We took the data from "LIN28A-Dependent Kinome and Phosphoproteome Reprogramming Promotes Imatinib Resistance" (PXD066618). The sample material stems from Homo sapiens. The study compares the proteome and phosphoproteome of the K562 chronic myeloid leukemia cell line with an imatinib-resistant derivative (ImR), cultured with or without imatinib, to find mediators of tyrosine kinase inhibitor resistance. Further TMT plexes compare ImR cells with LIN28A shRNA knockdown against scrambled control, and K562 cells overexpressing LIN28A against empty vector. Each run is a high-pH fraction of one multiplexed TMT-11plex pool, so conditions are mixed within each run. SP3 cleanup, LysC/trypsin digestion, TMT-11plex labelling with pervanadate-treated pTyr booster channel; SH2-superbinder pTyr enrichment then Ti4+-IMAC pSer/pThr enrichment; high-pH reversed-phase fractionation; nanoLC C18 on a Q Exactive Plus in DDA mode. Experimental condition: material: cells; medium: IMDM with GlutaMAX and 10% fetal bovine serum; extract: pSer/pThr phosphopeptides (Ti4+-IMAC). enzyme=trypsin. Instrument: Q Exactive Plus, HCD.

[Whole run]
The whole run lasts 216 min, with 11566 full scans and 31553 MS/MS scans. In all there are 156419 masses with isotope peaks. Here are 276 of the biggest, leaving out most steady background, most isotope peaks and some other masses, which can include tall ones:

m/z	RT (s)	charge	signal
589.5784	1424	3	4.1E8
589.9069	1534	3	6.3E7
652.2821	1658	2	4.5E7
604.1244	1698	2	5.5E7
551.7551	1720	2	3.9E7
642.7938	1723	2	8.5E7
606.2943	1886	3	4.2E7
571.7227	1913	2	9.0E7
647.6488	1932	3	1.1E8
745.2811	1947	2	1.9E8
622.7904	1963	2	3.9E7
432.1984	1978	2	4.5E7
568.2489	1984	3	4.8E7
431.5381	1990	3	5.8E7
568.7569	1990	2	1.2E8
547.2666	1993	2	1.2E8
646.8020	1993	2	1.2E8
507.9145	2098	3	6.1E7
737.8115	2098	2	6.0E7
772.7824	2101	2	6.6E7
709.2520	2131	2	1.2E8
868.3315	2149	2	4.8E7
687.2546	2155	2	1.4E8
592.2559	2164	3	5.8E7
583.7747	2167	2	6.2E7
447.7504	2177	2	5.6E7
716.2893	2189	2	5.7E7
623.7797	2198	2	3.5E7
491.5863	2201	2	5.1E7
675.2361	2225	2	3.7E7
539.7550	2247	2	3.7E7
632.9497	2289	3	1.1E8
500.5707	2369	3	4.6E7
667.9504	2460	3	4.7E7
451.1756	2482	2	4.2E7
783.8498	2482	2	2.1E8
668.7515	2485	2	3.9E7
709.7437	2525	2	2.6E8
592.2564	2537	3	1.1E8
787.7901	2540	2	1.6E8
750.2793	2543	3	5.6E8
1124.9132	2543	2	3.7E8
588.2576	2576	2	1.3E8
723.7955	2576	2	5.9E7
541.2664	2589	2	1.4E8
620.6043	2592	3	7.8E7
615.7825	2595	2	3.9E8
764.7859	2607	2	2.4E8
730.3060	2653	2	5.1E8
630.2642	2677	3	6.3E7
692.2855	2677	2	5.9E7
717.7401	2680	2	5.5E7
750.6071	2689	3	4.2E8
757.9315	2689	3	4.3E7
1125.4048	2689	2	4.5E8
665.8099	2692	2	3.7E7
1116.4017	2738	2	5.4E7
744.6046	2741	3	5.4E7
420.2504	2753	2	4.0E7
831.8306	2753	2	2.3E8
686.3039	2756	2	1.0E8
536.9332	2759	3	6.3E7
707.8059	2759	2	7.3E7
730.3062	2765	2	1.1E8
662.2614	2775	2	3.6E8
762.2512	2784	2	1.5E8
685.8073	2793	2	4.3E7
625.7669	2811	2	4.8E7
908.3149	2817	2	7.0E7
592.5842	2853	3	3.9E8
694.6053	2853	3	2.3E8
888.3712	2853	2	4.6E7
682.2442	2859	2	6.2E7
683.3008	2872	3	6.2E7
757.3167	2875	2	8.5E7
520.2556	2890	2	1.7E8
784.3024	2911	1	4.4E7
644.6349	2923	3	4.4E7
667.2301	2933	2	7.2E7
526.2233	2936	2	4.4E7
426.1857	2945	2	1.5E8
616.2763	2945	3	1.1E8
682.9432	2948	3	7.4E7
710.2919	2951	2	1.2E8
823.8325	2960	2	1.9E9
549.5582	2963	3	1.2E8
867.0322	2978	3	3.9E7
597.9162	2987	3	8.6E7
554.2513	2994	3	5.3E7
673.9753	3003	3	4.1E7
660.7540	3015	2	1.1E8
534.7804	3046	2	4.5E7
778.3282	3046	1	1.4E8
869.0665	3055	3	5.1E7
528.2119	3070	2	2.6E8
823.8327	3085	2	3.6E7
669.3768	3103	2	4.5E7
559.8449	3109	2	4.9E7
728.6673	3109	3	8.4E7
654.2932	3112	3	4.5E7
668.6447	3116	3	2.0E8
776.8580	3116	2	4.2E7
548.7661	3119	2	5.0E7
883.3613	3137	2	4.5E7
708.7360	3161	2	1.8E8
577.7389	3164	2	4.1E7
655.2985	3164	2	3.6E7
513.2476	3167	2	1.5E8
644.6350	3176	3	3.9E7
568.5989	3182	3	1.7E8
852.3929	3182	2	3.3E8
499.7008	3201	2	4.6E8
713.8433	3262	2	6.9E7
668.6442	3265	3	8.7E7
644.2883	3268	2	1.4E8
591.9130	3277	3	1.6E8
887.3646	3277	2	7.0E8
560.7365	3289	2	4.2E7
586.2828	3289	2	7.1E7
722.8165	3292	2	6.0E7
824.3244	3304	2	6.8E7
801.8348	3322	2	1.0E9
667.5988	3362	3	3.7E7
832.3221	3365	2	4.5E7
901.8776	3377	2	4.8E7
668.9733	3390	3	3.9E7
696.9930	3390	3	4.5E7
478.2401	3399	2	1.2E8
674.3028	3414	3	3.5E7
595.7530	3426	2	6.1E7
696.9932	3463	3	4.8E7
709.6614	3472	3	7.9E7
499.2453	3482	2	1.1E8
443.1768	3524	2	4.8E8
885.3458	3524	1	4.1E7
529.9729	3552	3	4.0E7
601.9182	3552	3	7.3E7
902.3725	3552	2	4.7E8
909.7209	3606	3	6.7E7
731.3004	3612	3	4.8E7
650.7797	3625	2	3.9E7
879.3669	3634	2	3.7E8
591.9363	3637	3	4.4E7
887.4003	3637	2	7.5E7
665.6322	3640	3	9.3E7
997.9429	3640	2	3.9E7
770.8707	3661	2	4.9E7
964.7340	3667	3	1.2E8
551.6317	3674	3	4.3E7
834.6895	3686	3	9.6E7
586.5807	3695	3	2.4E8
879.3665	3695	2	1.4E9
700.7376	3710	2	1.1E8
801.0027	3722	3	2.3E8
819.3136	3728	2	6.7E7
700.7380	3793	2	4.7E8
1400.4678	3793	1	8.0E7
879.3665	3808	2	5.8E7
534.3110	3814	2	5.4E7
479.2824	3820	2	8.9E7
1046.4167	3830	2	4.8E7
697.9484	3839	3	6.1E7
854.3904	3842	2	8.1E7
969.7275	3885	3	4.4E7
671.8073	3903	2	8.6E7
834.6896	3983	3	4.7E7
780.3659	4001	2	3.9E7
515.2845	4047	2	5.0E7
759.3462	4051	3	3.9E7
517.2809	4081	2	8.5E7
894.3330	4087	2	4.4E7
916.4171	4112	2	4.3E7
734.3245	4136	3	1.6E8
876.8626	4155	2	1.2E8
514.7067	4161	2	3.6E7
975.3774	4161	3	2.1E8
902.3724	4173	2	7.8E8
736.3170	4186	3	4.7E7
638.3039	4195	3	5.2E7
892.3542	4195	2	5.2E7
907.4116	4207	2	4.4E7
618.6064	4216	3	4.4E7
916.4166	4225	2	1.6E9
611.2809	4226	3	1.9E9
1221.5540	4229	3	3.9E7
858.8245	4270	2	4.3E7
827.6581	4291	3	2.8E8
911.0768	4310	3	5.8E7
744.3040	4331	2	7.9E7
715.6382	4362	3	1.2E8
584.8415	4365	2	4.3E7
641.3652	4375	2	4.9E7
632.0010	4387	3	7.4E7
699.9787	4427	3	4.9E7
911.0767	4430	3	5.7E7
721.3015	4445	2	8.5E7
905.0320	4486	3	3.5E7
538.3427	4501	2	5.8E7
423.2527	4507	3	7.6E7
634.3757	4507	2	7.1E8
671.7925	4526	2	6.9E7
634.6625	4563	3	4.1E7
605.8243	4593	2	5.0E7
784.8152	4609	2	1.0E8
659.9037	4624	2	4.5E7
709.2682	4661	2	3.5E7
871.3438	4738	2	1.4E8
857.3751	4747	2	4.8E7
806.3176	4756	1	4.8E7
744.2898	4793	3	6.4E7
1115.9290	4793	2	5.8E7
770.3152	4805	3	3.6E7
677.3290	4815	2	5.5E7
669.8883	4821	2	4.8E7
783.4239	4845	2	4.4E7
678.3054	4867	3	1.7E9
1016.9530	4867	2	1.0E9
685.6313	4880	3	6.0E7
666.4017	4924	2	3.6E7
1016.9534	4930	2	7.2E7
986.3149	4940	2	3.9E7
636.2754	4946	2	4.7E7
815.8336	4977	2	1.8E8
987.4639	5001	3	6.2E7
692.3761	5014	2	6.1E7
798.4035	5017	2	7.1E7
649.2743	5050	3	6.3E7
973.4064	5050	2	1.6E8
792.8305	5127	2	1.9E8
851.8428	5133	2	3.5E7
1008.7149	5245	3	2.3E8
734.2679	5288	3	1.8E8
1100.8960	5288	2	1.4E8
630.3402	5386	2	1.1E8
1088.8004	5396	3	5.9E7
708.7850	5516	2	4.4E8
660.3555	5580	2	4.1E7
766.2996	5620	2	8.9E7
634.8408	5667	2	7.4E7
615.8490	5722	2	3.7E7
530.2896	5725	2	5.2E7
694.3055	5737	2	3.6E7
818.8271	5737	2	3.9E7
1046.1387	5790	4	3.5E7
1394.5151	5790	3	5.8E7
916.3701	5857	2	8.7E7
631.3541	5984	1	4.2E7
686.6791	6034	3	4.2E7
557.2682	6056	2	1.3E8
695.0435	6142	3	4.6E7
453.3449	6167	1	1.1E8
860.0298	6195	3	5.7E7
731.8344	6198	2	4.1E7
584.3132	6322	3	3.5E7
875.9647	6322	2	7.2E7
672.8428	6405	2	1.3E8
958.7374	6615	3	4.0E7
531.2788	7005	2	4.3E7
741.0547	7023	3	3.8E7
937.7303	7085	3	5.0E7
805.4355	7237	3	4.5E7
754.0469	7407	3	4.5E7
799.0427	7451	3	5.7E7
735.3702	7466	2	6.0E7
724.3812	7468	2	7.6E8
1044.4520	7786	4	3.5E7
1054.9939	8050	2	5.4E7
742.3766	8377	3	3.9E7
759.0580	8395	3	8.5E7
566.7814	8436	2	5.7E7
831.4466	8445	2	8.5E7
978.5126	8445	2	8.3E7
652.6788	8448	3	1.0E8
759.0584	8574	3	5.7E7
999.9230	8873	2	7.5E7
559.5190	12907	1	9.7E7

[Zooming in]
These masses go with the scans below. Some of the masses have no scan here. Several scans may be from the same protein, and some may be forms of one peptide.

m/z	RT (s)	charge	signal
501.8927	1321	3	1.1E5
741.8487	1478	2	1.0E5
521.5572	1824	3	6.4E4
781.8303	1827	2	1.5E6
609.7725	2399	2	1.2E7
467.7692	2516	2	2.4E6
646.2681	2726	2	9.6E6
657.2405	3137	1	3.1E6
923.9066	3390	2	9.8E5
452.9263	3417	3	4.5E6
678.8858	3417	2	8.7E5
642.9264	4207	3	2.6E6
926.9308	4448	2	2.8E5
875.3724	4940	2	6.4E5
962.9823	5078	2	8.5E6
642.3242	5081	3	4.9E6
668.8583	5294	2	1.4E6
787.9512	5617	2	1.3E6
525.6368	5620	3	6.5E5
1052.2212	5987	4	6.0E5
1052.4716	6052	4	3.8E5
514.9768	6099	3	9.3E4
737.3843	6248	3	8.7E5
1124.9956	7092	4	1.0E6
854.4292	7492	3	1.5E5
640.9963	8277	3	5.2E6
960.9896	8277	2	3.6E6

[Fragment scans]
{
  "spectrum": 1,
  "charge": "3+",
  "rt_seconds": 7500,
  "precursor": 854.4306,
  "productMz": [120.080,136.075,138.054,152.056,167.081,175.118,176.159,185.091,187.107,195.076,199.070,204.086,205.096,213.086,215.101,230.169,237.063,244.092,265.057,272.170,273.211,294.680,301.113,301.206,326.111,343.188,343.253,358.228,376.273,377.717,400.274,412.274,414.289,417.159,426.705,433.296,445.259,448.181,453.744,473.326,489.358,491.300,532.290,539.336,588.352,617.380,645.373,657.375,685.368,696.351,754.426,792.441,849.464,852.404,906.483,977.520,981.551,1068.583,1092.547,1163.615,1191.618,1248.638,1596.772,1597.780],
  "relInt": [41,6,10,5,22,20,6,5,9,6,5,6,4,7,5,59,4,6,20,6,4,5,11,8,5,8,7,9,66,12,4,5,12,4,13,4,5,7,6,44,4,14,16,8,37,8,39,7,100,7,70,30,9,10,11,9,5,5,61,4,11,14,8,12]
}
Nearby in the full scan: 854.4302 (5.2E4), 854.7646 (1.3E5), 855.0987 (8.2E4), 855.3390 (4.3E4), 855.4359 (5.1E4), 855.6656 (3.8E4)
Call: (+229.16)-QSSIFGGADVGFSGGIPS(+79.97)PDK(+229.16) 99%
From: UV radiation resistance-associated gene protein (UVRAG, Q9P2Y5)
Peaks accounted for: [(120.080, "Imm-F"), (185.091, "int(PD-CO)"), (187.107, "int(DV-CO)"), (205.096, "int(FG)"), (213.086, "int(PD)"), (215.101, "int(DV)"), (230.169, "intact tag"), (237.063, "int(PS(+79.97)-CO)"), (244.092, "int(GAD)"), (265.057, "int(PS(+79.97))"), (294.680, "y3++"), (301.113, "int(GGAD)"), (358.228, "b1"), (376.273, "y1"), (377.717, "y5-H3PO4++"), (426.705, "y5++"), (445.259, "b2"), (491.300, "y2"), (532.290, "b3"), (588.352, "y3"), (617.380, "a4"), (645.373, "b4"), (657.375, "y4-H3PO4"), (754.426, "y5-H3PO4"), (792.441, "b5"), (849.464, "b6"), (852.404, "y5"), (906.483, "b7"), (977.520, "b8"), (981.551, "y8-H3PO4"), (1068.583, "y9-H3PO4"), (1092.547, "b9"), (1163.615, "a10"), (1191.618, "b10"), (1248.638, "b11"), (1596.772, "b15"), (1597.780, "b15 isotope")]

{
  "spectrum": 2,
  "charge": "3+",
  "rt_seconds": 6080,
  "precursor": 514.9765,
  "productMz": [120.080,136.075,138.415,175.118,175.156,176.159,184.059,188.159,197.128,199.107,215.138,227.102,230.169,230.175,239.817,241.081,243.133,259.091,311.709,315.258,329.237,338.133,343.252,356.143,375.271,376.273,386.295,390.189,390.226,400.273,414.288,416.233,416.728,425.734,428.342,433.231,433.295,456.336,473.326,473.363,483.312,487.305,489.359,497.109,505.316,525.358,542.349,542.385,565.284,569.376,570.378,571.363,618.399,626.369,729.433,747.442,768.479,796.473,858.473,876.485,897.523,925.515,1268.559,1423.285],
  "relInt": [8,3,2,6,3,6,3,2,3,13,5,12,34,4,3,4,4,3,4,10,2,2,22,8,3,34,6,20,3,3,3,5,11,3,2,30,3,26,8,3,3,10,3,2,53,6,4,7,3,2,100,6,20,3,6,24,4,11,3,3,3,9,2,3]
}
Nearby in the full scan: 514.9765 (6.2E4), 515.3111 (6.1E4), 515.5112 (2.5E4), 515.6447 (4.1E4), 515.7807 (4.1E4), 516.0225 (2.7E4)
Call: (+229.16)-ILNPEEIEK(+229.16) 99%
From: Proteasome subunit alpha type-7 (PSMA7, O14818)
Peaks accounted for: [(199.107, "int(PE-CO)"), (215.138, "int(EI-CO)"), (227.102, "int(PE)"), (230.169, "intact tag"), (241.081, "int(EE-H2O)"), (243.133, "int(EI)"), (259.091, "int(EE)"), (315.258, "a1"), (338.133, "int(PEE-H2O)"), (343.252, "b1"), (356.143, "int(PEE)"), (376.273, "y1"), (428.342, "a2"), (456.336, "b2"), (487.305, "y2-H2O"), (505.316, "y2"), (542.385, "a3"), (570.378, "b3"), (618.399, "y3"), (729.433, "y4-H2O"), (747.442, "y4"), (768.479, "a5"), (796.473, "b5"), (858.473, "y5-H2O"), (876.485, "y5"), (897.523, "a6"), (925.515, "b6")]

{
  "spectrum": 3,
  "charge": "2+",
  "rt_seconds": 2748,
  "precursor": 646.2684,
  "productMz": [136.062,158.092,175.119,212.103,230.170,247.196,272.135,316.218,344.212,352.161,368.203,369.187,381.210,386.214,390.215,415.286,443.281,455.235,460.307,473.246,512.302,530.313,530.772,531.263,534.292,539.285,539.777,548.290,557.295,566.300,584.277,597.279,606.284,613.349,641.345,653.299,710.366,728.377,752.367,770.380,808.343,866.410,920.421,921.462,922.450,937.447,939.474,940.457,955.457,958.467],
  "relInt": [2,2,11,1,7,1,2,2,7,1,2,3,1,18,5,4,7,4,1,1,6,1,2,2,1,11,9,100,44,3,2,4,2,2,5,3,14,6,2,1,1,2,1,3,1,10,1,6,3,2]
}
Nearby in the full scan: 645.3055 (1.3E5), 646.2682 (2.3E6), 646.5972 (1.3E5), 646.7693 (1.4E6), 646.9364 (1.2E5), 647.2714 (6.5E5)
Call: (+229.16)-NVS(+79.97)ES(+79.97)PNR 99%
From: Peptidyl-prolyl cis-trans isomerase G (PPIG, Q13427)
Peaks accounted for: [(158.092, "y1-NH3"), (175.119, "y1"), (230.170, "intact tag"), (272.135, "y2-NH3"), (316.218, "a1"), (344.212, "b1"), (368.203, "y3-H2O"), (369.187, "y3-NH3"), (386.214, "y3"), (415.286, "a2"), (443.281, "b2"), (455.235, "y4-H3PO4"), (512.302, "b3-H3PO4"), (584.277, "y5-H3PO4"), (597.279, "p-H3PO4++"), (641.345, "b4-H3PO4"), (808.343, "b5-H3PO4")]

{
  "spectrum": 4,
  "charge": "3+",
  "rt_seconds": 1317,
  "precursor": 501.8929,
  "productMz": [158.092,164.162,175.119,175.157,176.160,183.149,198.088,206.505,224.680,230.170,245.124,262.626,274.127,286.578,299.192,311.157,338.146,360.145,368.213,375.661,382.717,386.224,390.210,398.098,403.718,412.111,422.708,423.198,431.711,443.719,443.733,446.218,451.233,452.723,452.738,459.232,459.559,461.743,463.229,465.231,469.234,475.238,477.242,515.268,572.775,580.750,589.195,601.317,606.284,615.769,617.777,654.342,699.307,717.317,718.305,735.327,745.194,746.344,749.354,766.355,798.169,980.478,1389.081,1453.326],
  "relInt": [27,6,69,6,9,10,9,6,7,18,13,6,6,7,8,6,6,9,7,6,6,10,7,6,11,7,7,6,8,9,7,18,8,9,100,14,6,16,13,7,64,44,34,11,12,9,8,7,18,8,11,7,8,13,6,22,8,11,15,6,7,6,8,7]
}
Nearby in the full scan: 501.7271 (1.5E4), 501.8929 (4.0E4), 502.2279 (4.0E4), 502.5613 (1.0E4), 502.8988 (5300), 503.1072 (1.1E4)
Call: (+229.16)-S(+79.97)SEREESQSR 60%; alternatively (+229.16)-SS(+79.97)EREESQSR 40%
Same sequence; the site is what is uncertain.
From: Peptidyl-prolyl cis-trans isomerase G (PPIG, Q13427)
Peaks accounted for under the best match: [(158.092, "y1-NH3"), (175.119, "y1"), (230.170, "intact tag"), (245.124, "y2-NH3"), (386.224, "b2-H3PO4"), (390.210, "y3"), (446.218, "y7++"), (459.232, "y4-H2O"), (465.231, "b6-H3PO4++"), (469.234, "p-H3PO4+++"), (477.242, "y4"), (515.268, "b3-H3PO4"), (572.775, "b8-H3PO4++"), (606.284, "y5"), (717.317, "y6-H2O"), (718.305, "y6-NH3"), (735.327, "y6")]

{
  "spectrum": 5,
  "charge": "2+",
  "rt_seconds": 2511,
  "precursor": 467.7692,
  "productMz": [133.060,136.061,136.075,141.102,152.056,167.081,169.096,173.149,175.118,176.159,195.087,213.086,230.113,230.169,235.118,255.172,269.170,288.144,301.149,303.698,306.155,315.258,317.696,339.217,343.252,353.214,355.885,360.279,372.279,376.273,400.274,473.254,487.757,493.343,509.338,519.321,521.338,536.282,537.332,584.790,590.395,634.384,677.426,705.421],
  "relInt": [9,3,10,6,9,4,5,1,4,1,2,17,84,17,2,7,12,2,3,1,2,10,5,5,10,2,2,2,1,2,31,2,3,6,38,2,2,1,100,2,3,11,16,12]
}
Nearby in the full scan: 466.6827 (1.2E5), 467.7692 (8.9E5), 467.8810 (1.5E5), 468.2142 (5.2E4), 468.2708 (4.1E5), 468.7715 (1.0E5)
Call: (+229.16)-IGHPAPN 98%
From: Peroxiredoxin-1 (PRDX1, Q06830)
Peaks accounted for: [(133.060, "y1"), (141.102, "int(PA-CO)"), (169.096, "int(PA)"), (195.087, "int(GH)"), (213.086, "y2-NH3"), (230.113, "y2"), (230.169, "intact tag"), (235.118, "int(HP)"), (301.149, "y3"), (306.155, "int(HPA)"), (315.258, "a1"), (317.696, "b4++"), (343.252, "b1"), (353.214, "b5++"), (372.279, "a2"), (400.274, "b2"), (509.338, "a3"), (519.321, "b3-H2O"), (537.332, "b3"), (634.384, "b4"), (677.426, "a5"), (705.421, "b5")]

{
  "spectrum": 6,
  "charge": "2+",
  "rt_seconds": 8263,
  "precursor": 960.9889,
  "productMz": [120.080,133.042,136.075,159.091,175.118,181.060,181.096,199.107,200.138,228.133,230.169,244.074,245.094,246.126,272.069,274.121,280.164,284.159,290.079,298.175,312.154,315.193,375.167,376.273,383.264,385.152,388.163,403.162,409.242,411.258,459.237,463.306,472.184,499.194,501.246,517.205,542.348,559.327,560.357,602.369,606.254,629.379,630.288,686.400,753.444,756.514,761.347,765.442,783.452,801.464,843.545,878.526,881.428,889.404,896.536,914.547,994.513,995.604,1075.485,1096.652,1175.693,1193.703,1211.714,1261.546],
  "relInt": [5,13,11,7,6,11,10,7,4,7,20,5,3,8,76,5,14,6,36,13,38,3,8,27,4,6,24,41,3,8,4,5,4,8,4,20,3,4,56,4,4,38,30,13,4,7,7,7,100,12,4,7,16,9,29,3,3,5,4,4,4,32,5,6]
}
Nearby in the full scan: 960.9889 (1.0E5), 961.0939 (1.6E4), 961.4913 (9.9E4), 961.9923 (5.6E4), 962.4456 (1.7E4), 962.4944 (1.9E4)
Call: (+42.01)-SC(+57.02)INLPTVLPGS(+79.97)PSK(+229.16) 99%
From: Thymidine kinase, cytosolic (TK1, P04183)
Peaks accounted for: [(133.042, "Imm-C(cam)"), (181.096, "int(PT-H2O)"), (199.107, "int(PT)"), (200.138, "int(IN-CO)"), (228.133, "int(IN)"), (230.169, "intact tag"), (246.126, "int(C(+57.02)I-CO)"), (272.069, "b2-H2O"), (274.121, "int(C(+57.02)I)"), (280.164, "int(PTV-H2O)"), (290.079, "b2"), (298.175, "int(PTV)"), (375.167, "a3"), (376.273, "y1"), (385.152, "b3-H2O"), (388.163, "int(C(+57.02)IN)"), (403.162, "b3"), (411.258, "int(LPTV)"), (463.306, "y2"), (499.194, "b4-H2O"), (501.246, "int(C(+57.02)INL)"), (517.205, "b4"), (542.348, "y3-H2O"), (560.357, "y3"), (629.379, "y4-H3PO4"), (630.288, "b5"), (686.400, "y5-H3PO4"), (783.452, "y6-H3PO4"), (881.428, "y6"), (896.536, "y7-H3PO4"), (994.513, "y7"), (995.604, "y8-H3PO4"), (1096.652, "y9-H3PO4"), (1193.703, "y10-H3PO4")]

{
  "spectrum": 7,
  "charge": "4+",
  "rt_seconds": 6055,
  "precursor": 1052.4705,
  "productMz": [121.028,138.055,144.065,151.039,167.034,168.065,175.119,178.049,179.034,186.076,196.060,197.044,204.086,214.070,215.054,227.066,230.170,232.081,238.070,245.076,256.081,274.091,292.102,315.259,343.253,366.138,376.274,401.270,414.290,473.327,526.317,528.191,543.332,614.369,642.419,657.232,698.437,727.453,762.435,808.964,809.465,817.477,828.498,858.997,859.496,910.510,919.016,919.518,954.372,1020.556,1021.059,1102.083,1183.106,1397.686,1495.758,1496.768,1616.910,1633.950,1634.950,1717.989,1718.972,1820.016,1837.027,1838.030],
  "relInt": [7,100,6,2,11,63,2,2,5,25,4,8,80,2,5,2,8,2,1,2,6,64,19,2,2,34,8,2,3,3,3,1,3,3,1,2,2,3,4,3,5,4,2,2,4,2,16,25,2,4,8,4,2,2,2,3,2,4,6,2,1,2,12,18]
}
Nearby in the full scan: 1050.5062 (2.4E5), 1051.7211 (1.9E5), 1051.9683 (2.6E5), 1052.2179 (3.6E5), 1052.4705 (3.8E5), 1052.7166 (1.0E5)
Call: (+229.16)-LAEALTTSQNK(+229.16) plus an N-glycan near 2571 Da; its composition is open, taking the precursor as the M+2 isotope peak 90%
From: Inter-alpha-trypsin inhibitor heavy chain H4 (ITIH4, Q3T052, Bos taurus), a common contaminant
Peaks accounted for: [(138.055, "HexNAc fragment"), (144.065, "HexNAc fragment"), (168.065, "HexNAc-2H2O"), (186.076, "HexNAc-H2O"), (204.086, "HexNAc"), (230.170, "intact tag"), (274.091, "NeuAc-H2O"), (292.102, "NeuAc"), (315.259, "a1"), (343.253, "b1"), (366.138, "HexHexNAc"), (376.274, "y1"), (414.290, "b2"), (528.191, "Hex2HexNAc"), (543.332, "b3"), (614.369, "b4"), (657.232, "HexHexNAcNeuAc"), (727.453, "b5"), (817.477, "Y0++"), (828.498, "b6"), (919.016, "Y1++"), (919.518, "Y1++ isotope"), (1020.556, "Y2++"), (1021.059, "Y2++ isotope"), (1633.950, "Y0"), (1634.950, "Y0 isotope"), (1837.027, "Y1"), (1838.030, "Y1 isotope")]

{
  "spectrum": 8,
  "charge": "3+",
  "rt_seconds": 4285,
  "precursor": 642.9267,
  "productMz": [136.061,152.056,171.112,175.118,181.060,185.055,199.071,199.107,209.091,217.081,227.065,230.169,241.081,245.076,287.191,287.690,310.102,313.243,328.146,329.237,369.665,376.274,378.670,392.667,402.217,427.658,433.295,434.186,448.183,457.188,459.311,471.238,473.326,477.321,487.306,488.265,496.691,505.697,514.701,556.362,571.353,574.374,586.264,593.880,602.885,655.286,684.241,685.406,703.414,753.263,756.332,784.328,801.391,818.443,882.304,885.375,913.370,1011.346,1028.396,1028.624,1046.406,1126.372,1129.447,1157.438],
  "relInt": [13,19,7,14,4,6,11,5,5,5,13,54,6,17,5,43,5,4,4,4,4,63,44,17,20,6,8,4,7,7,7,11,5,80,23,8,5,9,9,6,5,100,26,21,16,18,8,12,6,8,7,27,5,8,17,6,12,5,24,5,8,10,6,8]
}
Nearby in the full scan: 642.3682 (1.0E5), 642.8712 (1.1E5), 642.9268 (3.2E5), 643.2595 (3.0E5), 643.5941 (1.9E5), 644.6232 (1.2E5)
Call: (+229.16)-GDS(+79.97)DS(+79.97)EEDEPTK(+229.16) 99%
From: Proline-rich protein PRCC (PRCC, Q92733)
Peaks accounted for: [(171.112, "int(PT-CO)"), (199.107, "int(PT)"), (217.081, "int(ED-CO)"), (227.065, "int(ED-H2O)"), (230.169, "intact tag"), (245.076, "int(ED)"), (287.191, "b1"), (287.690, "y3++"), (328.146, "int(EPT)"), (376.274, "y1"), (402.217, "b2"), (459.311, "y2-H2O"), (471.238, "b3-H3PO4"), (477.321, "y2"), (556.362, "y3-H2O"), (574.374, "y3"), (586.264, "b4-H3PO4"), (684.241, "b4"), (685.406, "y4-H2O"), (703.414, "y4"), (753.263, "b5-H3PO4"), (818.443, "y5"), (882.304, "b6-H3PO4"), (1011.346, "b7-H3PO4"), (1126.372, "b8-H3PO4")]

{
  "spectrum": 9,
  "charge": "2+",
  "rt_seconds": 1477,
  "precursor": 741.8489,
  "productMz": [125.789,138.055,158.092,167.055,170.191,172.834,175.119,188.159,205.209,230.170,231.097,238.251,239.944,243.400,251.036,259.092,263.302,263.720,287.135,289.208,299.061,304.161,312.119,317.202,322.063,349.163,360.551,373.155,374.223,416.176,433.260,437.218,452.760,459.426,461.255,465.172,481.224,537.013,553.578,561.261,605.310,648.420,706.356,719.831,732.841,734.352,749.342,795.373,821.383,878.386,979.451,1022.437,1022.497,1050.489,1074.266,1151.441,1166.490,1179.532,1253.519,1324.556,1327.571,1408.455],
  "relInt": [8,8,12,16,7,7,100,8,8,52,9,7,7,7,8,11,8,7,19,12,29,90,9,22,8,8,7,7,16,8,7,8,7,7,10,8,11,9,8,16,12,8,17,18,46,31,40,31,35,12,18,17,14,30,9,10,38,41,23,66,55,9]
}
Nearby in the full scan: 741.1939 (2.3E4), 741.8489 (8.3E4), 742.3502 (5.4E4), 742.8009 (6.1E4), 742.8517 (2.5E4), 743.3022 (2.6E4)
Call: (+229.16)-SGSGSESTGAEER 99%
From: E3 ubiquitin-protein ligase TRIP12 (TRIP12, Q14669)
Peaks accounted for: [(158.092, "y1-NH3"), (175.119, "y1"), (230.170, "intact tag"), (231.097, "int(EE-CO)"), (259.092, "int(EE)"), (287.135, "y2-NH3"), (289.208, "a1"), (304.161, "y2"), (317.202, "b1"), (374.223, "b2"), (416.176, "y3-NH3"), (433.260, "a3"), (461.255, "b3"), (561.261, "y5"), (605.310, "b5"), (706.356, "a6"), (732.841, "p-H2O++"), (734.352, "b6"), (749.342, "y7"), (821.383, "b7"), (878.386, "y8"), (979.451, "b9"), (1022.437, "y10"), (1022.497, "a10"), (1050.489, "b10"), (1166.490, "y12"), (1179.532, "b11")]

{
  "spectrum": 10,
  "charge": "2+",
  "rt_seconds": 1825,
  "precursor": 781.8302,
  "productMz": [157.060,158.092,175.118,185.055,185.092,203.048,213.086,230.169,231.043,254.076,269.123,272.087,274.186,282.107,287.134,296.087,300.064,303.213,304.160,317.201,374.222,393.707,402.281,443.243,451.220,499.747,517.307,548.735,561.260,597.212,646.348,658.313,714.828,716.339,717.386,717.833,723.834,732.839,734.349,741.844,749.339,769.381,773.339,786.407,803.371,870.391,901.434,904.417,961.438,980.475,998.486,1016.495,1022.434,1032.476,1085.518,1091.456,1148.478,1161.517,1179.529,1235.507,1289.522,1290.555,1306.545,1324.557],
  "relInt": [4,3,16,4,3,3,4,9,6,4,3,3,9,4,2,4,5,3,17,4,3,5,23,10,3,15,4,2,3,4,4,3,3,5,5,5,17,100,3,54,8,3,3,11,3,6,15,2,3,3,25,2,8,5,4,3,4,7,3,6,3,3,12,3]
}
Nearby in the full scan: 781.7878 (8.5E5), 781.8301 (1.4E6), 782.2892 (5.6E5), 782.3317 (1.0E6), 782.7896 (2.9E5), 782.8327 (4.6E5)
Relative to scan 9, the neutral mass is about 79.96 Da heavier. Recurring here: that scan's b1, b2, y1, y2, y5, y7 and y10.
Call: (+229.16)-SGS(+79.97)GSESTGAEER 98%
From: E3 ubiquitin-protein ligase TRIP12 (TRIP12, Q14669)
Peaks accounted for: [(158.092, "y1-NH3"), (175.118, "y1"), (230.169, "intact tag"), (287.134, "y2-NH3"), (304.160, "y2"), (317.201, "b1"), (374.222, "b2"), (443.243, "b3-H3PO4"), (561.260, "y5"), (716.339, "b6-H3PO4"), (732.839, "p-H3PO4++"), (749.339, "y7"), (803.371, "b7-H3PO4"), (904.417, "b8-H3PO4"), (961.438, "b9-H3PO4"), (1022.434, "y10"), (1032.476, "b10-H3PO4"), (1091.456, "y11-H3PO4"), (1148.478, "y12-H3PO4"), (1161.517, "b11-H3PO4"), (1290.555, "b12-H3PO4")]

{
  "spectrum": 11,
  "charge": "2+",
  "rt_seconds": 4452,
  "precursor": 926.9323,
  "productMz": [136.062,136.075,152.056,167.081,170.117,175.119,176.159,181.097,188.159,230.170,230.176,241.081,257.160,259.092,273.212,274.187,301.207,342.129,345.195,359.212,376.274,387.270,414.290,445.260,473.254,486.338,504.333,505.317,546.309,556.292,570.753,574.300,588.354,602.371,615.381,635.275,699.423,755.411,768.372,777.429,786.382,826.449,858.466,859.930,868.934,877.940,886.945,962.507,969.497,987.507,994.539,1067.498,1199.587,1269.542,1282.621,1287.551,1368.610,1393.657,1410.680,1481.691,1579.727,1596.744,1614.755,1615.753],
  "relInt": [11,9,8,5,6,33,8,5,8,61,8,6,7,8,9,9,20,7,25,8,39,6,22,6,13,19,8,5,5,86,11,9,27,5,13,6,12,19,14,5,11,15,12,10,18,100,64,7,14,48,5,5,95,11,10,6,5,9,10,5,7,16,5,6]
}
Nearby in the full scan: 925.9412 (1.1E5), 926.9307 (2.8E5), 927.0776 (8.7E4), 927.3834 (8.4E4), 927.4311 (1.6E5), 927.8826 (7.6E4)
Call: (+229.16)-DQT(+79.97)PDENEEVIVR 99%
From: Insulin-like growth factor 2 mRNA-binding protein 2 (IGF2BP2, Q9Y6M1)
Peaks accounted for: [(175.119, "y1"), (230.170, "intact tag"), (241.081, "int(EE-H2O)"), (257.160, "y2-NH3"), (259.092, "int(EE)"), (274.187, "y2"), (342.129, "int(PDE)"), (345.195, "b1"), (387.270, "y3"), (445.260, "a2"), (473.254, "b2"), (486.338, "y4"), (556.292, "b3-H3PO4"), (615.381, "y5"), (768.372, "b5-H3PO4"), (858.466, "y7"), (877.940, "p-H3PO4++"), (969.497, "y8-H2O"), (987.507, "y8"), (1199.587, "y10"), (1269.542, "b9-H3PO4"), (1282.621, "y11-H3PO4"), (1368.610, "b10-H3PO4"), (1410.680, "y12-H3PO4"), (1481.691, "b11-H3PO4")]

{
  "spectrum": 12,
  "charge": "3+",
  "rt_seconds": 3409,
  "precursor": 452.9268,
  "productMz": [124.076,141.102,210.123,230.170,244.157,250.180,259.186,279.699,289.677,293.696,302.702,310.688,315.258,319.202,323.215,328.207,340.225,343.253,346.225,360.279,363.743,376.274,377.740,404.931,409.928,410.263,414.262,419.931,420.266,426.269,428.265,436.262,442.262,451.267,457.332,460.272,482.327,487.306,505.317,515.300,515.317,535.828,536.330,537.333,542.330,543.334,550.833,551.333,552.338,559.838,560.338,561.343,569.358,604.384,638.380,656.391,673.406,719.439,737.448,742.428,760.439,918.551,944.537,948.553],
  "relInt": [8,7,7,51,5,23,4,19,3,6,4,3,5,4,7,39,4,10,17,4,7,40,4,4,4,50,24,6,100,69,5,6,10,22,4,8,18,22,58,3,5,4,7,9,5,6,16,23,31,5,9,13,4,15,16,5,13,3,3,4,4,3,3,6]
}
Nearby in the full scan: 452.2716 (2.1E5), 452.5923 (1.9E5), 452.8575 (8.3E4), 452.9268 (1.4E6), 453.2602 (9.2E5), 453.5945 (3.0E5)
Call: (+229.16)-IRSS(+79.97)VEK(+229.16) 98%
From: Peptidyl-prolyl cis-trans isomerase G (PPIG, Q13427)
Peaks accounted for: [(230.170, "intact tag"), (244.157, "y2-H2O++"), (250.180, "b2++"), (293.696, "b3++"), (315.258, "a1"), (328.207, "b4-H3PO4++"), (343.253, "b1"), (376.274, "y1"), (377.740, "b5-H3PO4++"), (420.266, "p-H3PO4+++"), (442.262, "b6-H3PO4++"), (482.327, "b2-NH3"), (487.306, "y2-H2O"), (505.317, "y2"), (569.358, "b3-NH3"), (604.384, "y3"), (673.406, "y4-H3PO4"), (760.439, "y5-H3PO4")]

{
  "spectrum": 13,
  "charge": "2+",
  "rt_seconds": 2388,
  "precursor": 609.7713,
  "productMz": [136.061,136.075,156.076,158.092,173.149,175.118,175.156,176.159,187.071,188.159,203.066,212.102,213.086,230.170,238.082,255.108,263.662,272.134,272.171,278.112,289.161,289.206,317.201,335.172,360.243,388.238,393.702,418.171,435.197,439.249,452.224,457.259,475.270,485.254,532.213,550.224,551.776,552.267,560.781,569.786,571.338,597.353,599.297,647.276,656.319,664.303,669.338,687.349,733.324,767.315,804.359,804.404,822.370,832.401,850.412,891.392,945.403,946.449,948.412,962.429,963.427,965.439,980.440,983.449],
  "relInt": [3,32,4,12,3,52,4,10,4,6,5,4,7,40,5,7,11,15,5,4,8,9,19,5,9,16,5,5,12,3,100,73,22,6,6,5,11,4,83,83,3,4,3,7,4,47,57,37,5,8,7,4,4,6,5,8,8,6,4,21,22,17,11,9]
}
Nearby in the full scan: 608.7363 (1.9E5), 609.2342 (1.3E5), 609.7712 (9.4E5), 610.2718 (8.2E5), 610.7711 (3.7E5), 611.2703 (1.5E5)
Call: (+229.16)-SAS(+79.97)PDYNR 99%
From: E3 ubiquitin-protein ligase TRIP12 (TRIP12, Q14669)
Peaks accounted for: [(136.075, "Imm-Y"), (158.092, "y1-NH3"), (175.118, "y1"), (213.086, "int(PD)"), (230.170, "intact tag"), (272.134, "y2-NH3"), (278.112, "int(YN)"), (289.161, "y2"), (289.206, "a1"), (317.201, "b1"), (360.243, "a2"), (388.238, "b2"), (435.197, "y3-NH3"), (452.224, "y3"), (457.259, "b3-H3PO4"), (550.224, "y4-NH3"), (560.781, "p-H3PO4++"), (647.276, "y5-NH3"), (664.303, "y5"), (669.338, "b5-H3PO4"), (733.324, "y6-H3PO4"), (767.315, "b5"), (804.359, "y7-H3PO4"), (832.401, "b6-H3PO4"), (946.449, "b7-H3PO4")]

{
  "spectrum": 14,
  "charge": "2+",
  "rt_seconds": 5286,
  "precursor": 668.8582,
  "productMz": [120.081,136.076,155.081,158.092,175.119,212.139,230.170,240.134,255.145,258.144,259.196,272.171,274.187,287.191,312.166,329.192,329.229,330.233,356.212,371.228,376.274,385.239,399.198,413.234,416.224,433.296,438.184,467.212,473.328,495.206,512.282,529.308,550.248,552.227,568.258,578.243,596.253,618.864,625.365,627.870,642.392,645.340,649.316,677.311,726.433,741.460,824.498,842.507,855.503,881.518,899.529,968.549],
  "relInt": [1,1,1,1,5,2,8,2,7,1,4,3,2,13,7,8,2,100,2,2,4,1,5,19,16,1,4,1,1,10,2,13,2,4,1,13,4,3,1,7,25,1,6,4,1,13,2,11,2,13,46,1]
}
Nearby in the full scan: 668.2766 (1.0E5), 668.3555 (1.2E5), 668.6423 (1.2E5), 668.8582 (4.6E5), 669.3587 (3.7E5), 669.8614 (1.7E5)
Call: (+229.16)-GC(+47.98)GTVLLSGPR 90%
From: Large ribosomal subunit protein eL18 (RPL18, Q07020)
Peaks accounted for: [(155.081, "int(GP)"), (158.092, "y1-NH3"), (175.119, "y1"), (230.170, "intact tag"), (240.134, "int(GTV-H2O)"), (255.145, "y2-NH3"), (258.144, "int(GTV)"), (259.196, "a1"), (272.171, "y2"), (287.191, "b1"), (312.166, "y3-NH3"), (329.192, "y3"), (371.228, "int(GTVL)"), (399.198, "y4-NH3"), (416.224, "y4"), (438.184, "b2"), (467.212, "a3"), (495.206, "b3"), (512.282, "y5-NH3"), (529.308, "y5"), (568.258, "a4"), (578.243, "b4-H2O"), (596.253, "b4"), (625.365, "y6-NH3"), (642.392, "y6"), (677.311, "b5-H2O"), (741.460, "y7"), (824.498, "y8-H2O"), (842.507, "y8"), (881.518, "y9-H2O"), (899.529, "y9")]

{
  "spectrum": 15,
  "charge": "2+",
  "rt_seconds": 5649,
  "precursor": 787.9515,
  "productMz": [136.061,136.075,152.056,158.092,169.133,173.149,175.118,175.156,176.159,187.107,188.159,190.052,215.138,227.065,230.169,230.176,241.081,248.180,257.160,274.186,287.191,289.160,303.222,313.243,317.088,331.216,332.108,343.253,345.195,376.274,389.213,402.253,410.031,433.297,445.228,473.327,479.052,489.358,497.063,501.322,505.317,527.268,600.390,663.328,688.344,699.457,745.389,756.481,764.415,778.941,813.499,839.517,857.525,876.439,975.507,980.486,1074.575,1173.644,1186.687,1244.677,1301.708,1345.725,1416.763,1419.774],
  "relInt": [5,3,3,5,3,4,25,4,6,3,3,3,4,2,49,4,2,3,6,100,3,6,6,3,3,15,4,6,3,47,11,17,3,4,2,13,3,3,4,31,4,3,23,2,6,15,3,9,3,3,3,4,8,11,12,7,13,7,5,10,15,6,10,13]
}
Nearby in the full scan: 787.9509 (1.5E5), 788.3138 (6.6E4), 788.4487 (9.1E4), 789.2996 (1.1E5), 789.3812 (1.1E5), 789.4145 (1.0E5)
Call: (+229.16)-TAVVVGTITDDVR 99%
From: Large ribosomal subunit protein eL18 (RPL18, Q07020)
Peaks accounted for: [(158.092, "y1-NH3"), (175.118, "y1"), (215.138, "int(TI)"), (230.169, "intact tag"), (257.160, "y2-NH3"), (274.186, "y2"), (303.222, "a1"), (331.216, "b1"), (332.108, "int(TDD)"), (389.213, "y3"), (402.253, "b2"), (473.327, "a3"), (501.322, "b3"), (600.390, "b4"), (699.457, "b5"), (756.481, "b6"), (778.941, "p-H2O++"), (839.517, "b7-H2O"), (857.525, "b7"), (876.439, "y8"), (975.507, "y9"), (1074.575, "y10"), (1173.644, "y11"), (1186.687, "b10"), (1244.677, "y12"), (1301.708, "b11")]

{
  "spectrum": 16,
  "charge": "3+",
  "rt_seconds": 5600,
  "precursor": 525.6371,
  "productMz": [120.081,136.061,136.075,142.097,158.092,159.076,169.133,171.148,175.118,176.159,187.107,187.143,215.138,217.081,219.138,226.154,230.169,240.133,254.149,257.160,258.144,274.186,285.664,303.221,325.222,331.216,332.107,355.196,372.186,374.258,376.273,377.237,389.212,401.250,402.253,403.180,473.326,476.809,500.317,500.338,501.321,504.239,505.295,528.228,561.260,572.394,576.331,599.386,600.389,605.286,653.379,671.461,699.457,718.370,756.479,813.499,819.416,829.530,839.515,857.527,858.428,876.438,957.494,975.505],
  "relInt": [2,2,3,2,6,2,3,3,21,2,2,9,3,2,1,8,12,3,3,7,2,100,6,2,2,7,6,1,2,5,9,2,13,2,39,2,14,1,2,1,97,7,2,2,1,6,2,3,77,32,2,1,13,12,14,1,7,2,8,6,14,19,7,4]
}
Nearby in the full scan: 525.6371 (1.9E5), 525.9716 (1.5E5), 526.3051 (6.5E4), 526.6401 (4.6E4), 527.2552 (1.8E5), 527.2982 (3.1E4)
The same neutral mass as scan 15, at another charge. Recurring here: that scan's b5, b6, b7, y1, y2, y3, y8 and y9.
Call: (+229.16)-TAVVVGTITDDVR 99%
From: Large ribosomal subunit protein eL18 (RPL18, Q07020)
Peaks accounted for: [(158.092, "y1-NH3"), (159.076, "int(GT)"), (175.118, "y1"), (187.143, "int(TI-CO)"), (215.138, "int(TI)"), (217.081, "int(TD)"), (230.169, "intact tag"), (240.133, "int(VGT-H2O)"), (257.160, "y2-NH3"), (258.144, "int(VGT)"), (274.186, "y2"), (303.221, "a1"), (331.216, "b1"), (332.107, "int(TDD)"), (372.186, "y3-NH3"), (374.258, "a2"), (389.212, "y3"), (402.253, "b2"), (473.326, "a3"), (501.321, "b3"), (504.239, "y4"), (572.394, "a4"), (600.389, "b4"), (605.286, "y5"), (671.461, "a5"), (699.457, "b5"), (718.370, "y6"), (756.479, "b6"), (819.416, "y7"), (829.530, "a7"), (839.515, "b7-H2O"), (857.527, "b7"), (858.428, "y8-H2O"), (876.438, "y8"), (957.494, "y9-H2O"), (975.505, "y9")]

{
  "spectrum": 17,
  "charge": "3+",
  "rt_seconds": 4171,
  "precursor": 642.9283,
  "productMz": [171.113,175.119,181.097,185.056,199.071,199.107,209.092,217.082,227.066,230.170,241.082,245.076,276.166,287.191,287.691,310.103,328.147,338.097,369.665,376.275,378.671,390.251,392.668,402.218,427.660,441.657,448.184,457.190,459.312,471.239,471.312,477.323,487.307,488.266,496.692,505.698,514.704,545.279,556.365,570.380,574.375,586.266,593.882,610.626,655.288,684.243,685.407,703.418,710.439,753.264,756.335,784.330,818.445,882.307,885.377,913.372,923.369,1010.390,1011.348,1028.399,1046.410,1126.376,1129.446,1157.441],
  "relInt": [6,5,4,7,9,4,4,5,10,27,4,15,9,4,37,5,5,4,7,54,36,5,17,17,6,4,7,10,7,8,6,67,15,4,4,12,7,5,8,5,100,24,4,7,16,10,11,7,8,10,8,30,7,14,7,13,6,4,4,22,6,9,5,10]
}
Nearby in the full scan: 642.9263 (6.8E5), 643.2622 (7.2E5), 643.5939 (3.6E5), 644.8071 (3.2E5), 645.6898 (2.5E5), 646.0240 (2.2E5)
The same precursor as scan 8, but 2 min earlier. The peaks in common include that scan's b2, b4, y1, y2, y3, y3++, y4 and y5.
Call: (+229.16)-GDS(+79.97)DS(+79.97)EEDEPTK(+229.16) 99%
From: Proline-rich protein PRCC (PRCC, Q92733)
Peaks accounted for: [(171.113, "int(PT-CO)"), (181.097, "int(PT-H2O)"), (199.107, "int(PT)"), (217.082, "int(ED-CO)"), (227.066, "int(ED-H2O)"), (230.170, "intact tag"), (245.076, "int(ED)"), (287.191, "b1"), (287.691, "y3++"), (328.147, "int(EPT)"), (376.275, "y1"), (402.218, "b2"), (459.312, "y2-H2O"), (471.239, "b3-H3PO4"), (477.323, "y2"), (556.365, "y3-H2O"), (574.375, "y3"), (586.266, "b4-H3PO4"), (684.243, "b4"), (685.407, "y4-H2O"), (703.418, "y4"), (753.264, "b5-H3PO4"), (818.445, "y5"), (882.307, "b6-H3PO4"), (1011.348, "b7-H3PO4"), (1126.376, "b8-H3PO4")]

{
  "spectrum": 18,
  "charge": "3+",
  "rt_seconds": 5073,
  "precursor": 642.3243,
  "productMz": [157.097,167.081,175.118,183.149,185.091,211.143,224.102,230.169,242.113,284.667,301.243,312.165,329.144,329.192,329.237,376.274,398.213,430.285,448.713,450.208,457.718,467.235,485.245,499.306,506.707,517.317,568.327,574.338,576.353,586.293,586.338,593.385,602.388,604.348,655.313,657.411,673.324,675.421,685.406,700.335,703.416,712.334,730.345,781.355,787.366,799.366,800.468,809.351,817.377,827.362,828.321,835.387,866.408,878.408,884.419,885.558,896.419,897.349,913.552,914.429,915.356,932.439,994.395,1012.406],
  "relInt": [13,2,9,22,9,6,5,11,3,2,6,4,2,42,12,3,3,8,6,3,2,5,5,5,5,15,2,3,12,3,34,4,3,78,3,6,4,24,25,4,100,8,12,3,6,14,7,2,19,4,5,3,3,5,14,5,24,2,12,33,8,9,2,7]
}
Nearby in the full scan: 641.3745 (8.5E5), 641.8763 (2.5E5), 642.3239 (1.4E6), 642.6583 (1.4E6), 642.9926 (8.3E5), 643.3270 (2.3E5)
Call: (+229.16)-VTSSVPLPSGSTSS(+79.97)PGR 95%
From: Sorting nexin-17 (SNX17, Q15036)
Peaks accounted for: [(157.097, "int(PS-CO)"), (167.081, "int(PS-H2O)"), (175.118, "y1"), (183.149, "int(PL-CO)"), (185.091, "int(PS)"), (211.143, "int(PL)"), (224.102, "int(PSG-H2O)"), (230.169, "intact tag"), (242.113, "int(PSG)"), (301.243, "a1"), (312.165, "y3-NH3"), (329.144, "int(PSGS)"), (329.192, "y3"), (329.237, "b1"), (398.213, "y4-H3PO4"), (430.285, "b2"), (457.718, "y10-H3PO4++"), (485.245, "y5-H3PO4"), (499.306, "b3-H2O"), (506.707, "y10++"), (517.317, "b3"), (576.353, "a4"), (586.293, "y6-H3PO4"), (586.338, "b4-H2O"), (604.348, "b4"), (673.324, "y7-H3PO4"), (675.421, "a5"), (685.406, "b5-H2O"), (703.416, "b5"), (730.345, "y8-H3PO4"), (800.468, "b6"), (817.377, "y9-H3PO4"), (828.321, "y8"), (885.558, "a7"), (897.349, "y9-H2O"), (913.552, "b7"), (914.429, "y10-H3PO4"), (915.356, "y9"), (994.395, "y10-H2O"), (1012.406, "y10")]

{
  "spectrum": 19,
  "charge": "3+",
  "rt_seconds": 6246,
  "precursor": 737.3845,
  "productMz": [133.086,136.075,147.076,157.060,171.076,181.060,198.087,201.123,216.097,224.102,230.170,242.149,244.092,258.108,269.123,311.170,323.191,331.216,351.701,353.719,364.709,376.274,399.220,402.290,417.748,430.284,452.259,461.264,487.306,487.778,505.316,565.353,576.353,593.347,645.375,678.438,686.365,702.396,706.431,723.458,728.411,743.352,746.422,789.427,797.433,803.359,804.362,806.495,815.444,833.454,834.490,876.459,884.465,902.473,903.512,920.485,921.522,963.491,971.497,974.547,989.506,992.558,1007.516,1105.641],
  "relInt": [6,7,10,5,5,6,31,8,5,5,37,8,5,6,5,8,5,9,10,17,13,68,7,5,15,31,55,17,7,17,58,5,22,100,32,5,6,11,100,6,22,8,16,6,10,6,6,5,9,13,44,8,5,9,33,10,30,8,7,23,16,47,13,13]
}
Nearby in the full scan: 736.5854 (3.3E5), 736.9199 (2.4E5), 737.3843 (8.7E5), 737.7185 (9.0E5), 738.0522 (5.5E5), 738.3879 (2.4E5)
Call: (+229.16)-TVYLQSALSSSTS(+79.97)AEK(+229.16) 99%
From: Etoposide-induced protein 2.4 homolog (EI24, O14681)
Peaks accounted for: [(136.075, "Imm-Y"), (198.087, "int(QS-H2O)"), (201.123, "int(LS)"), (216.097, "int(QS)"), (230.170, "intact tag"), (242.149, "int(LQ)"), (323.191, "y4-H3PO4++"), (331.216, "b1"), (376.274, "y1"), (402.290, "a2"), (430.284, "b2"), (487.306, "y2-H2O"), (505.316, "y2"), (565.353, "a3"), (576.353, "y3"), (593.347, "b3"), (645.375, "y4-H3PO4"), (678.438, "a4"), (706.431, "b4"), (743.352, "y4"), (746.422, "y5-H3PO4"), (806.495, "a5"), (833.454, "y6-H3PO4"), (834.490, "b5"), (903.512, "b6-H2O"), (920.485, "y7-H3PO4"), (921.522, "b6"), (974.547, "b7-H2O"), (992.558, "b7"), (1007.516, "y8-H3PO4"), (1105.641, "b8")]

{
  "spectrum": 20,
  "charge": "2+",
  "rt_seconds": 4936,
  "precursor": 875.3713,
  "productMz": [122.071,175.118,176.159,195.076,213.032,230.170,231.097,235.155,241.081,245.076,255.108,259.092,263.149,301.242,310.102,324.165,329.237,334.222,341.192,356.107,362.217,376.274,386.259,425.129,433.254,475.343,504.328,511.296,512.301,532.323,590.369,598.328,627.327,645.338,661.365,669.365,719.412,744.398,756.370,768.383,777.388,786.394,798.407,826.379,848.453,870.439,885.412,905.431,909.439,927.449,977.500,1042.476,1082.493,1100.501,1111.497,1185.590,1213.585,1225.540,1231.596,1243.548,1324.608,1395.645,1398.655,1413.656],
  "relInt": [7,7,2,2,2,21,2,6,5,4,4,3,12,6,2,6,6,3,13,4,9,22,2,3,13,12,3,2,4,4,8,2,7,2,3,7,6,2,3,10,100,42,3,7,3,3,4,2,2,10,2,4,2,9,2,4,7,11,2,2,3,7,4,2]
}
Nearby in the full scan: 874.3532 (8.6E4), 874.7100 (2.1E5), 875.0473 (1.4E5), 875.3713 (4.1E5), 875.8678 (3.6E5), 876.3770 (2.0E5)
Call: (+229.16)-VGGS(+79.97)DEEASGIPS(+79.97)R 99%
From: Suppressor of SWI4 1 homolog (PPAN, Q9NQ55)
Peaks accounted for: [(175.118, "y1"), (230.170, "intact tag"), (301.242, "a1"), (329.237, "b1"), (341.192, "y3-H3PO4"), (386.259, "b2"), (511.296, "y5-H3PO4"), (512.301, "b4-H3PO4"), (598.328, "y6-H3PO4"), (627.327, "b5-H3PO4"), (669.365, "y7-H3PO4"), (756.370, "b6-H3PO4"), (798.407, "y8-H3PO4"), (826.379, "p-H3PO4++"), (885.412, "b7-H3PO4"), (927.449, "y9-H3PO4"), (1042.476, "y10-H3PO4"), (1100.501, "b10-H3PO4"), (1213.585, "b11-H3PO4")]

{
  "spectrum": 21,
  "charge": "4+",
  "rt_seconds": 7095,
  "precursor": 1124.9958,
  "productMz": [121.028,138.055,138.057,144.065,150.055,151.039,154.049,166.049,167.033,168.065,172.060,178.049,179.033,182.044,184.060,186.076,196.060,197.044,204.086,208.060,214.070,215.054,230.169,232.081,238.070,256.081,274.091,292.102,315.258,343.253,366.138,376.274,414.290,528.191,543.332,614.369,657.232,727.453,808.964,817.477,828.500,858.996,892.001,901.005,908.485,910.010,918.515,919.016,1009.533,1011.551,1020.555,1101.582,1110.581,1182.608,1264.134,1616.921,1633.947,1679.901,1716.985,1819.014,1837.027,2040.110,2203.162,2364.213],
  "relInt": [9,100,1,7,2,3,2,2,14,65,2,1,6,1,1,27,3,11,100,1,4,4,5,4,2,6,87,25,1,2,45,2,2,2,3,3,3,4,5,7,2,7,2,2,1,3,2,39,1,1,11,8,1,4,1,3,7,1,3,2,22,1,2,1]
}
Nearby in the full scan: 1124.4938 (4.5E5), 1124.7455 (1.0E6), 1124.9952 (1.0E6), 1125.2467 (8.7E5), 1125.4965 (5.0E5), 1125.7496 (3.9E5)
Call: (+229.16)-LAEALTTSQN(+2861.00)K(+229.16) at M+2 90%
From: Inter-alpha-trypsin inhibitor heavy chain H4 (ITIH4, Q3T052, Bos taurus), a common contaminant
Peaks accounted for: [(138.055, "HexNAc fragment"), (144.065, "HexNAc fragment"), (168.065, "HexNAc-2H2O"), (186.076, "HexNAc-H2O"), (204.086, "HexNAc"), (230.169, "intact tag"), (274.091, "NeuAc-H2O"), (292.102, "NeuAc"), (315.258, "a1"), (343.253, "b1"), (366.138, "HexHexNAc"), (376.274, "y1"), (414.290, "b2"), (528.191, "Hex2HexNAc"), (543.332, "b3"), (614.369, "b4"), (657.232, "HexHexNAcNeuAc"), (727.453, "b5"), (817.477, "Y0++"), (828.500, "b6"), (919.016, "Y1++"), (1020.555, "Y2++"), (1101.582, "Y3++"), (1182.608, "Y4++"), (1633.947, "Y0"), (1837.027, "Y1"), (2040.110, "Y2"), (2364.213, "Y4")]

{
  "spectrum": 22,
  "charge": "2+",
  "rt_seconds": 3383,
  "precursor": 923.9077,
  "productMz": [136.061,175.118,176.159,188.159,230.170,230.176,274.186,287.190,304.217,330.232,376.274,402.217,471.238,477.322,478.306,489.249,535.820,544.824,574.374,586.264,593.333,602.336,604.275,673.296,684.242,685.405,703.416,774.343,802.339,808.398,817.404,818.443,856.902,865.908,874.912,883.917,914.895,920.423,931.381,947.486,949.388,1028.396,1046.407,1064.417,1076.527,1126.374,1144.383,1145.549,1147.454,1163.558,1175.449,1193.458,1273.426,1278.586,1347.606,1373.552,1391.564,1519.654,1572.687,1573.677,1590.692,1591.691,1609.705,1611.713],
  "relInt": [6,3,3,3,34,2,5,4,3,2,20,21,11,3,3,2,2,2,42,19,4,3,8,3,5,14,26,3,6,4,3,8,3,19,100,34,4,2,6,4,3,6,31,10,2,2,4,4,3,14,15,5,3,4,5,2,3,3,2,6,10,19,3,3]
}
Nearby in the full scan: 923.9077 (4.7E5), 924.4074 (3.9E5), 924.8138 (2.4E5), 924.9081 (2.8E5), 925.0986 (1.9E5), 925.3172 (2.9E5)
Against scan 8, this peptide measures about 79.96 Da lighter. Recurring here: scan 8's b1, b2, b4, y1, y2, y3, y4 and y5.
Call: (+229.16)-GDS(+79.97)DSEEDEPTK(+229.16) 95%; alternatively (+229.16)-GDSDS(+79.97)EEDEPTK(+229.16) 5%
Same sequence; the site is what is uncertain.
From: Proline-rich protein PRCC (PRCC, Q92733)
Peaks accounted for under the best match: [(230.170, "intact tag"), (287.190, "b1"), (376.274, "y1"), (402.217, "b2"), (471.238, "b3-H3PO4"), (477.322, "y2"), (574.374, "y3"), (586.264, "b4-H3PO4"), (673.296, "b5-H3PO4"), (684.242, "b4"), (685.405, "y4-H2O"), (703.416, "y4"), (802.339, "b6-H3PO4"), (818.443, "y5"), (874.912, "p-H3PO4++"), (914.895, "p-H2O++"), (931.381, "b7-H3PO4"), (947.486, "y6"), (1046.407, "b8-H3PO4"), (1076.527, "y7"), (1126.374, "b8-H2O"), (1144.383, "b8"), (1145.549, "y8-H2O"), (1163.558, "y8"), (1175.449, "b9-H3PO4"), (1273.426, "b9"), (1278.586, "y9"), (1347.606, "y10-H3PO4"), (1373.552, "b11-H3PO4")]

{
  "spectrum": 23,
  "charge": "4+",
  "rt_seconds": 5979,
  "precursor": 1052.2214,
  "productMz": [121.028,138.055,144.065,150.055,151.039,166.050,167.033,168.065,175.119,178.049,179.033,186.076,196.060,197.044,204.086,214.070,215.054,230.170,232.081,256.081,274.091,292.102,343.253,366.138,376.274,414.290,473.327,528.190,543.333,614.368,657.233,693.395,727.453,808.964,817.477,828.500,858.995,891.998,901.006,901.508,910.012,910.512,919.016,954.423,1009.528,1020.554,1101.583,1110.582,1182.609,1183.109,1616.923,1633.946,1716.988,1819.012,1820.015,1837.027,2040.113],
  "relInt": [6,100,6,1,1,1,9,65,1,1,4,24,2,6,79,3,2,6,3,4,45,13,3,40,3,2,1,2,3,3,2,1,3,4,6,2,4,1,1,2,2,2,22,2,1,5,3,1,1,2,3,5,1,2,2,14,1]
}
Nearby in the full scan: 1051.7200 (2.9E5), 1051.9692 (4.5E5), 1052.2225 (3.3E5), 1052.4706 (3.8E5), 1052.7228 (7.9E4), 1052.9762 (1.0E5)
Call: (+229.16)-LAEALTTSQN(+2569.90)K(+229.16) at M+2 90%
From: Inter-alpha-trypsin inhibitor heavy chain H4 (ITIH4, Q3T052, Bos taurus), a common contaminant
Peaks accounted for: [(138.055, "HexNAc fragment"), (144.065, "HexNAc fragment"), (168.065, "HexNAc-2H2O"), (186.076, "HexNAc-H2O"), (204.086, "HexNAc"), (230.170, "intact tag"), (274.091, "NeuAc-H2O"), (292.102, "NeuAc"), (343.253, "b1"), (366.138, "HexHexNAc"), (376.274, "y1"), (414.290, "b2"), (528.190, "Hex2HexNAc"), (543.333, "b3"), (614.368, "b4"), (657.233, "HexHexNAcNeuAc"), (727.453, "b5"), (817.477, "Y0++"), (828.500, "b6"), (919.016, "Y1++"), (1020.554, "Y2++"), (1101.583, "Y3++"), (1182.609, "Y4++"), (1183.109, "Y4++ isotope"), (1633.946, "Y0"), (1837.027, "Y1"), (2040.113, "Y2")]

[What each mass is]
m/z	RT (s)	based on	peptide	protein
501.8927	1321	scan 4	(+229.16)-S(+79.97)SEREESQSR (site uncertain)	PPIG
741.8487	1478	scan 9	(+229.16)-SGSGSESTGAEER	TRIP12
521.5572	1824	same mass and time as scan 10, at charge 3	(+229.16)-SGS(+79.97)GSESTGAEER	TRIP12
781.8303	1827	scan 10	(+229.16)-SGS(+79.97)GSESTGAEER	TRIP12
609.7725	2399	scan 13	(+229.16)-SAS(+79.97)PDYNR	TRIP12
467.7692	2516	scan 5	(+229.16)-IGHPAPN	PRDX1
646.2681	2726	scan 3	(+229.16)-NVS(+79.97)ES(+79.97)PNR	PPIG
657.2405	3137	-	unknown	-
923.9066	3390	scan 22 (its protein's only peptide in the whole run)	(+229.16)-GDS(+79.97)DSEEDEPTK(+229.16) (site uncertain)	PRCC (rests on one peptide)
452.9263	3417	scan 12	(+229.16)-IRSS(+79.97)VEK(+229.16)	PPIG
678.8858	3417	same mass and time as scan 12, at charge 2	(+229.16)-IRSS(+79.97)VEK(+229.16)	PPIG
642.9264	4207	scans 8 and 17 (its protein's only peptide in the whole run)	(+229.16)-GDS(+79.97)DS(+79.97)EEDEPTK(+229.16)	PRCC (rests on one peptide)
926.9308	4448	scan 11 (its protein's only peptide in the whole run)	(+229.16)-DQT(+79.97)PDENEEVIVR	IGF2BP2 (rests on one peptide)
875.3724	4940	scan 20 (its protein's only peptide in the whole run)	(+229.16)-VGGS(+79.97)DEEASGIPS(+79.97)R	PPAN (rests on one peptide)
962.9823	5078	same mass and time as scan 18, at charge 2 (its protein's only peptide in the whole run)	(+229.16)-VTSSVPLPSGSTSS(+79.97)PGR	SNX17 (rests on one peptide)
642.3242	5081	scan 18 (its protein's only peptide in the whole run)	(+229.16)-VTSSVPLPSGSTSS(+79.97)PGR	SNX17 (rests on one peptide)
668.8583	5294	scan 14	(+229.16)-GC(+47.98)GTVLLSGPR	RPL18
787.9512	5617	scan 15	(+229.16)-TAVVVGTITDDVR	RPL18
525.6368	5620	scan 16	(+229.16)-TAVVVGTITDDVR	RPL18
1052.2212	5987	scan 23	(+229.16)-LAEALTTSQN(+2569.90)K(+229.16) at M+2	ITIH4 of Bos taurus, a contaminant
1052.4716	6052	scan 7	(+229.16)-LAEALTTSQNK(+229.16) plus an N-glycan near 2571 Da; its composition is open, taking the precursor as the M+2 isotope peak	ITIH4 of Bos taurus, a contaminant
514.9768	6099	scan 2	(+229.16)-ILNPEEIEK(+229.16)	PSMA7
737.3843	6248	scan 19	(+229.16)-TVYLQSALSSSTS(+79.97)AEK(+229.16)	EI24
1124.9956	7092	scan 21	(+229.16)-LAEALTTSQN(+2861.00)K(+229.16) at M+2	ITIH4 of Bos taurus, a contaminant
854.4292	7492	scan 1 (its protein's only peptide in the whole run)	(+229.16)-QSSIFGGADVGFSGGIPS(+79.97)PDK(+229.16)	UVRAG (rests on one peptide)
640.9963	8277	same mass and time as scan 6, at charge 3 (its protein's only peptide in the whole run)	(+42.01)-SC(+57.02)INLPTVLPGS(+79.97)PSK(+229.16)	TK1 (rests on one peptide)
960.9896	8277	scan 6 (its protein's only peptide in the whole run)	(+42.01)-SC(+57.02)INLPTVLPGS(+79.97)PSK(+229.16)	TK1 (rests on one peptide)

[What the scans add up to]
- Scans 3, 4 and 12: 3 peptides of Peptidyl-prolyl cis-trans isomerase G (PPIG, Q13427). These scans cover residues 411-418, 630-639 and 714-720 of its 754 residues.
- Scans 9, 10 and 13: 2 peptides of E3 ubiquitin-protein ligase TRIP12 (TRIP12, Q14669). These scans cover residues 75-82 and 159-171 of its 1992 residues.
- Scans 14, 15 and 16: 2 peptides of Large ribosomal subunit protein eL18 (RPL18, Q07020). These scans cover residues 79-91 and 133-143 of its 188 residues.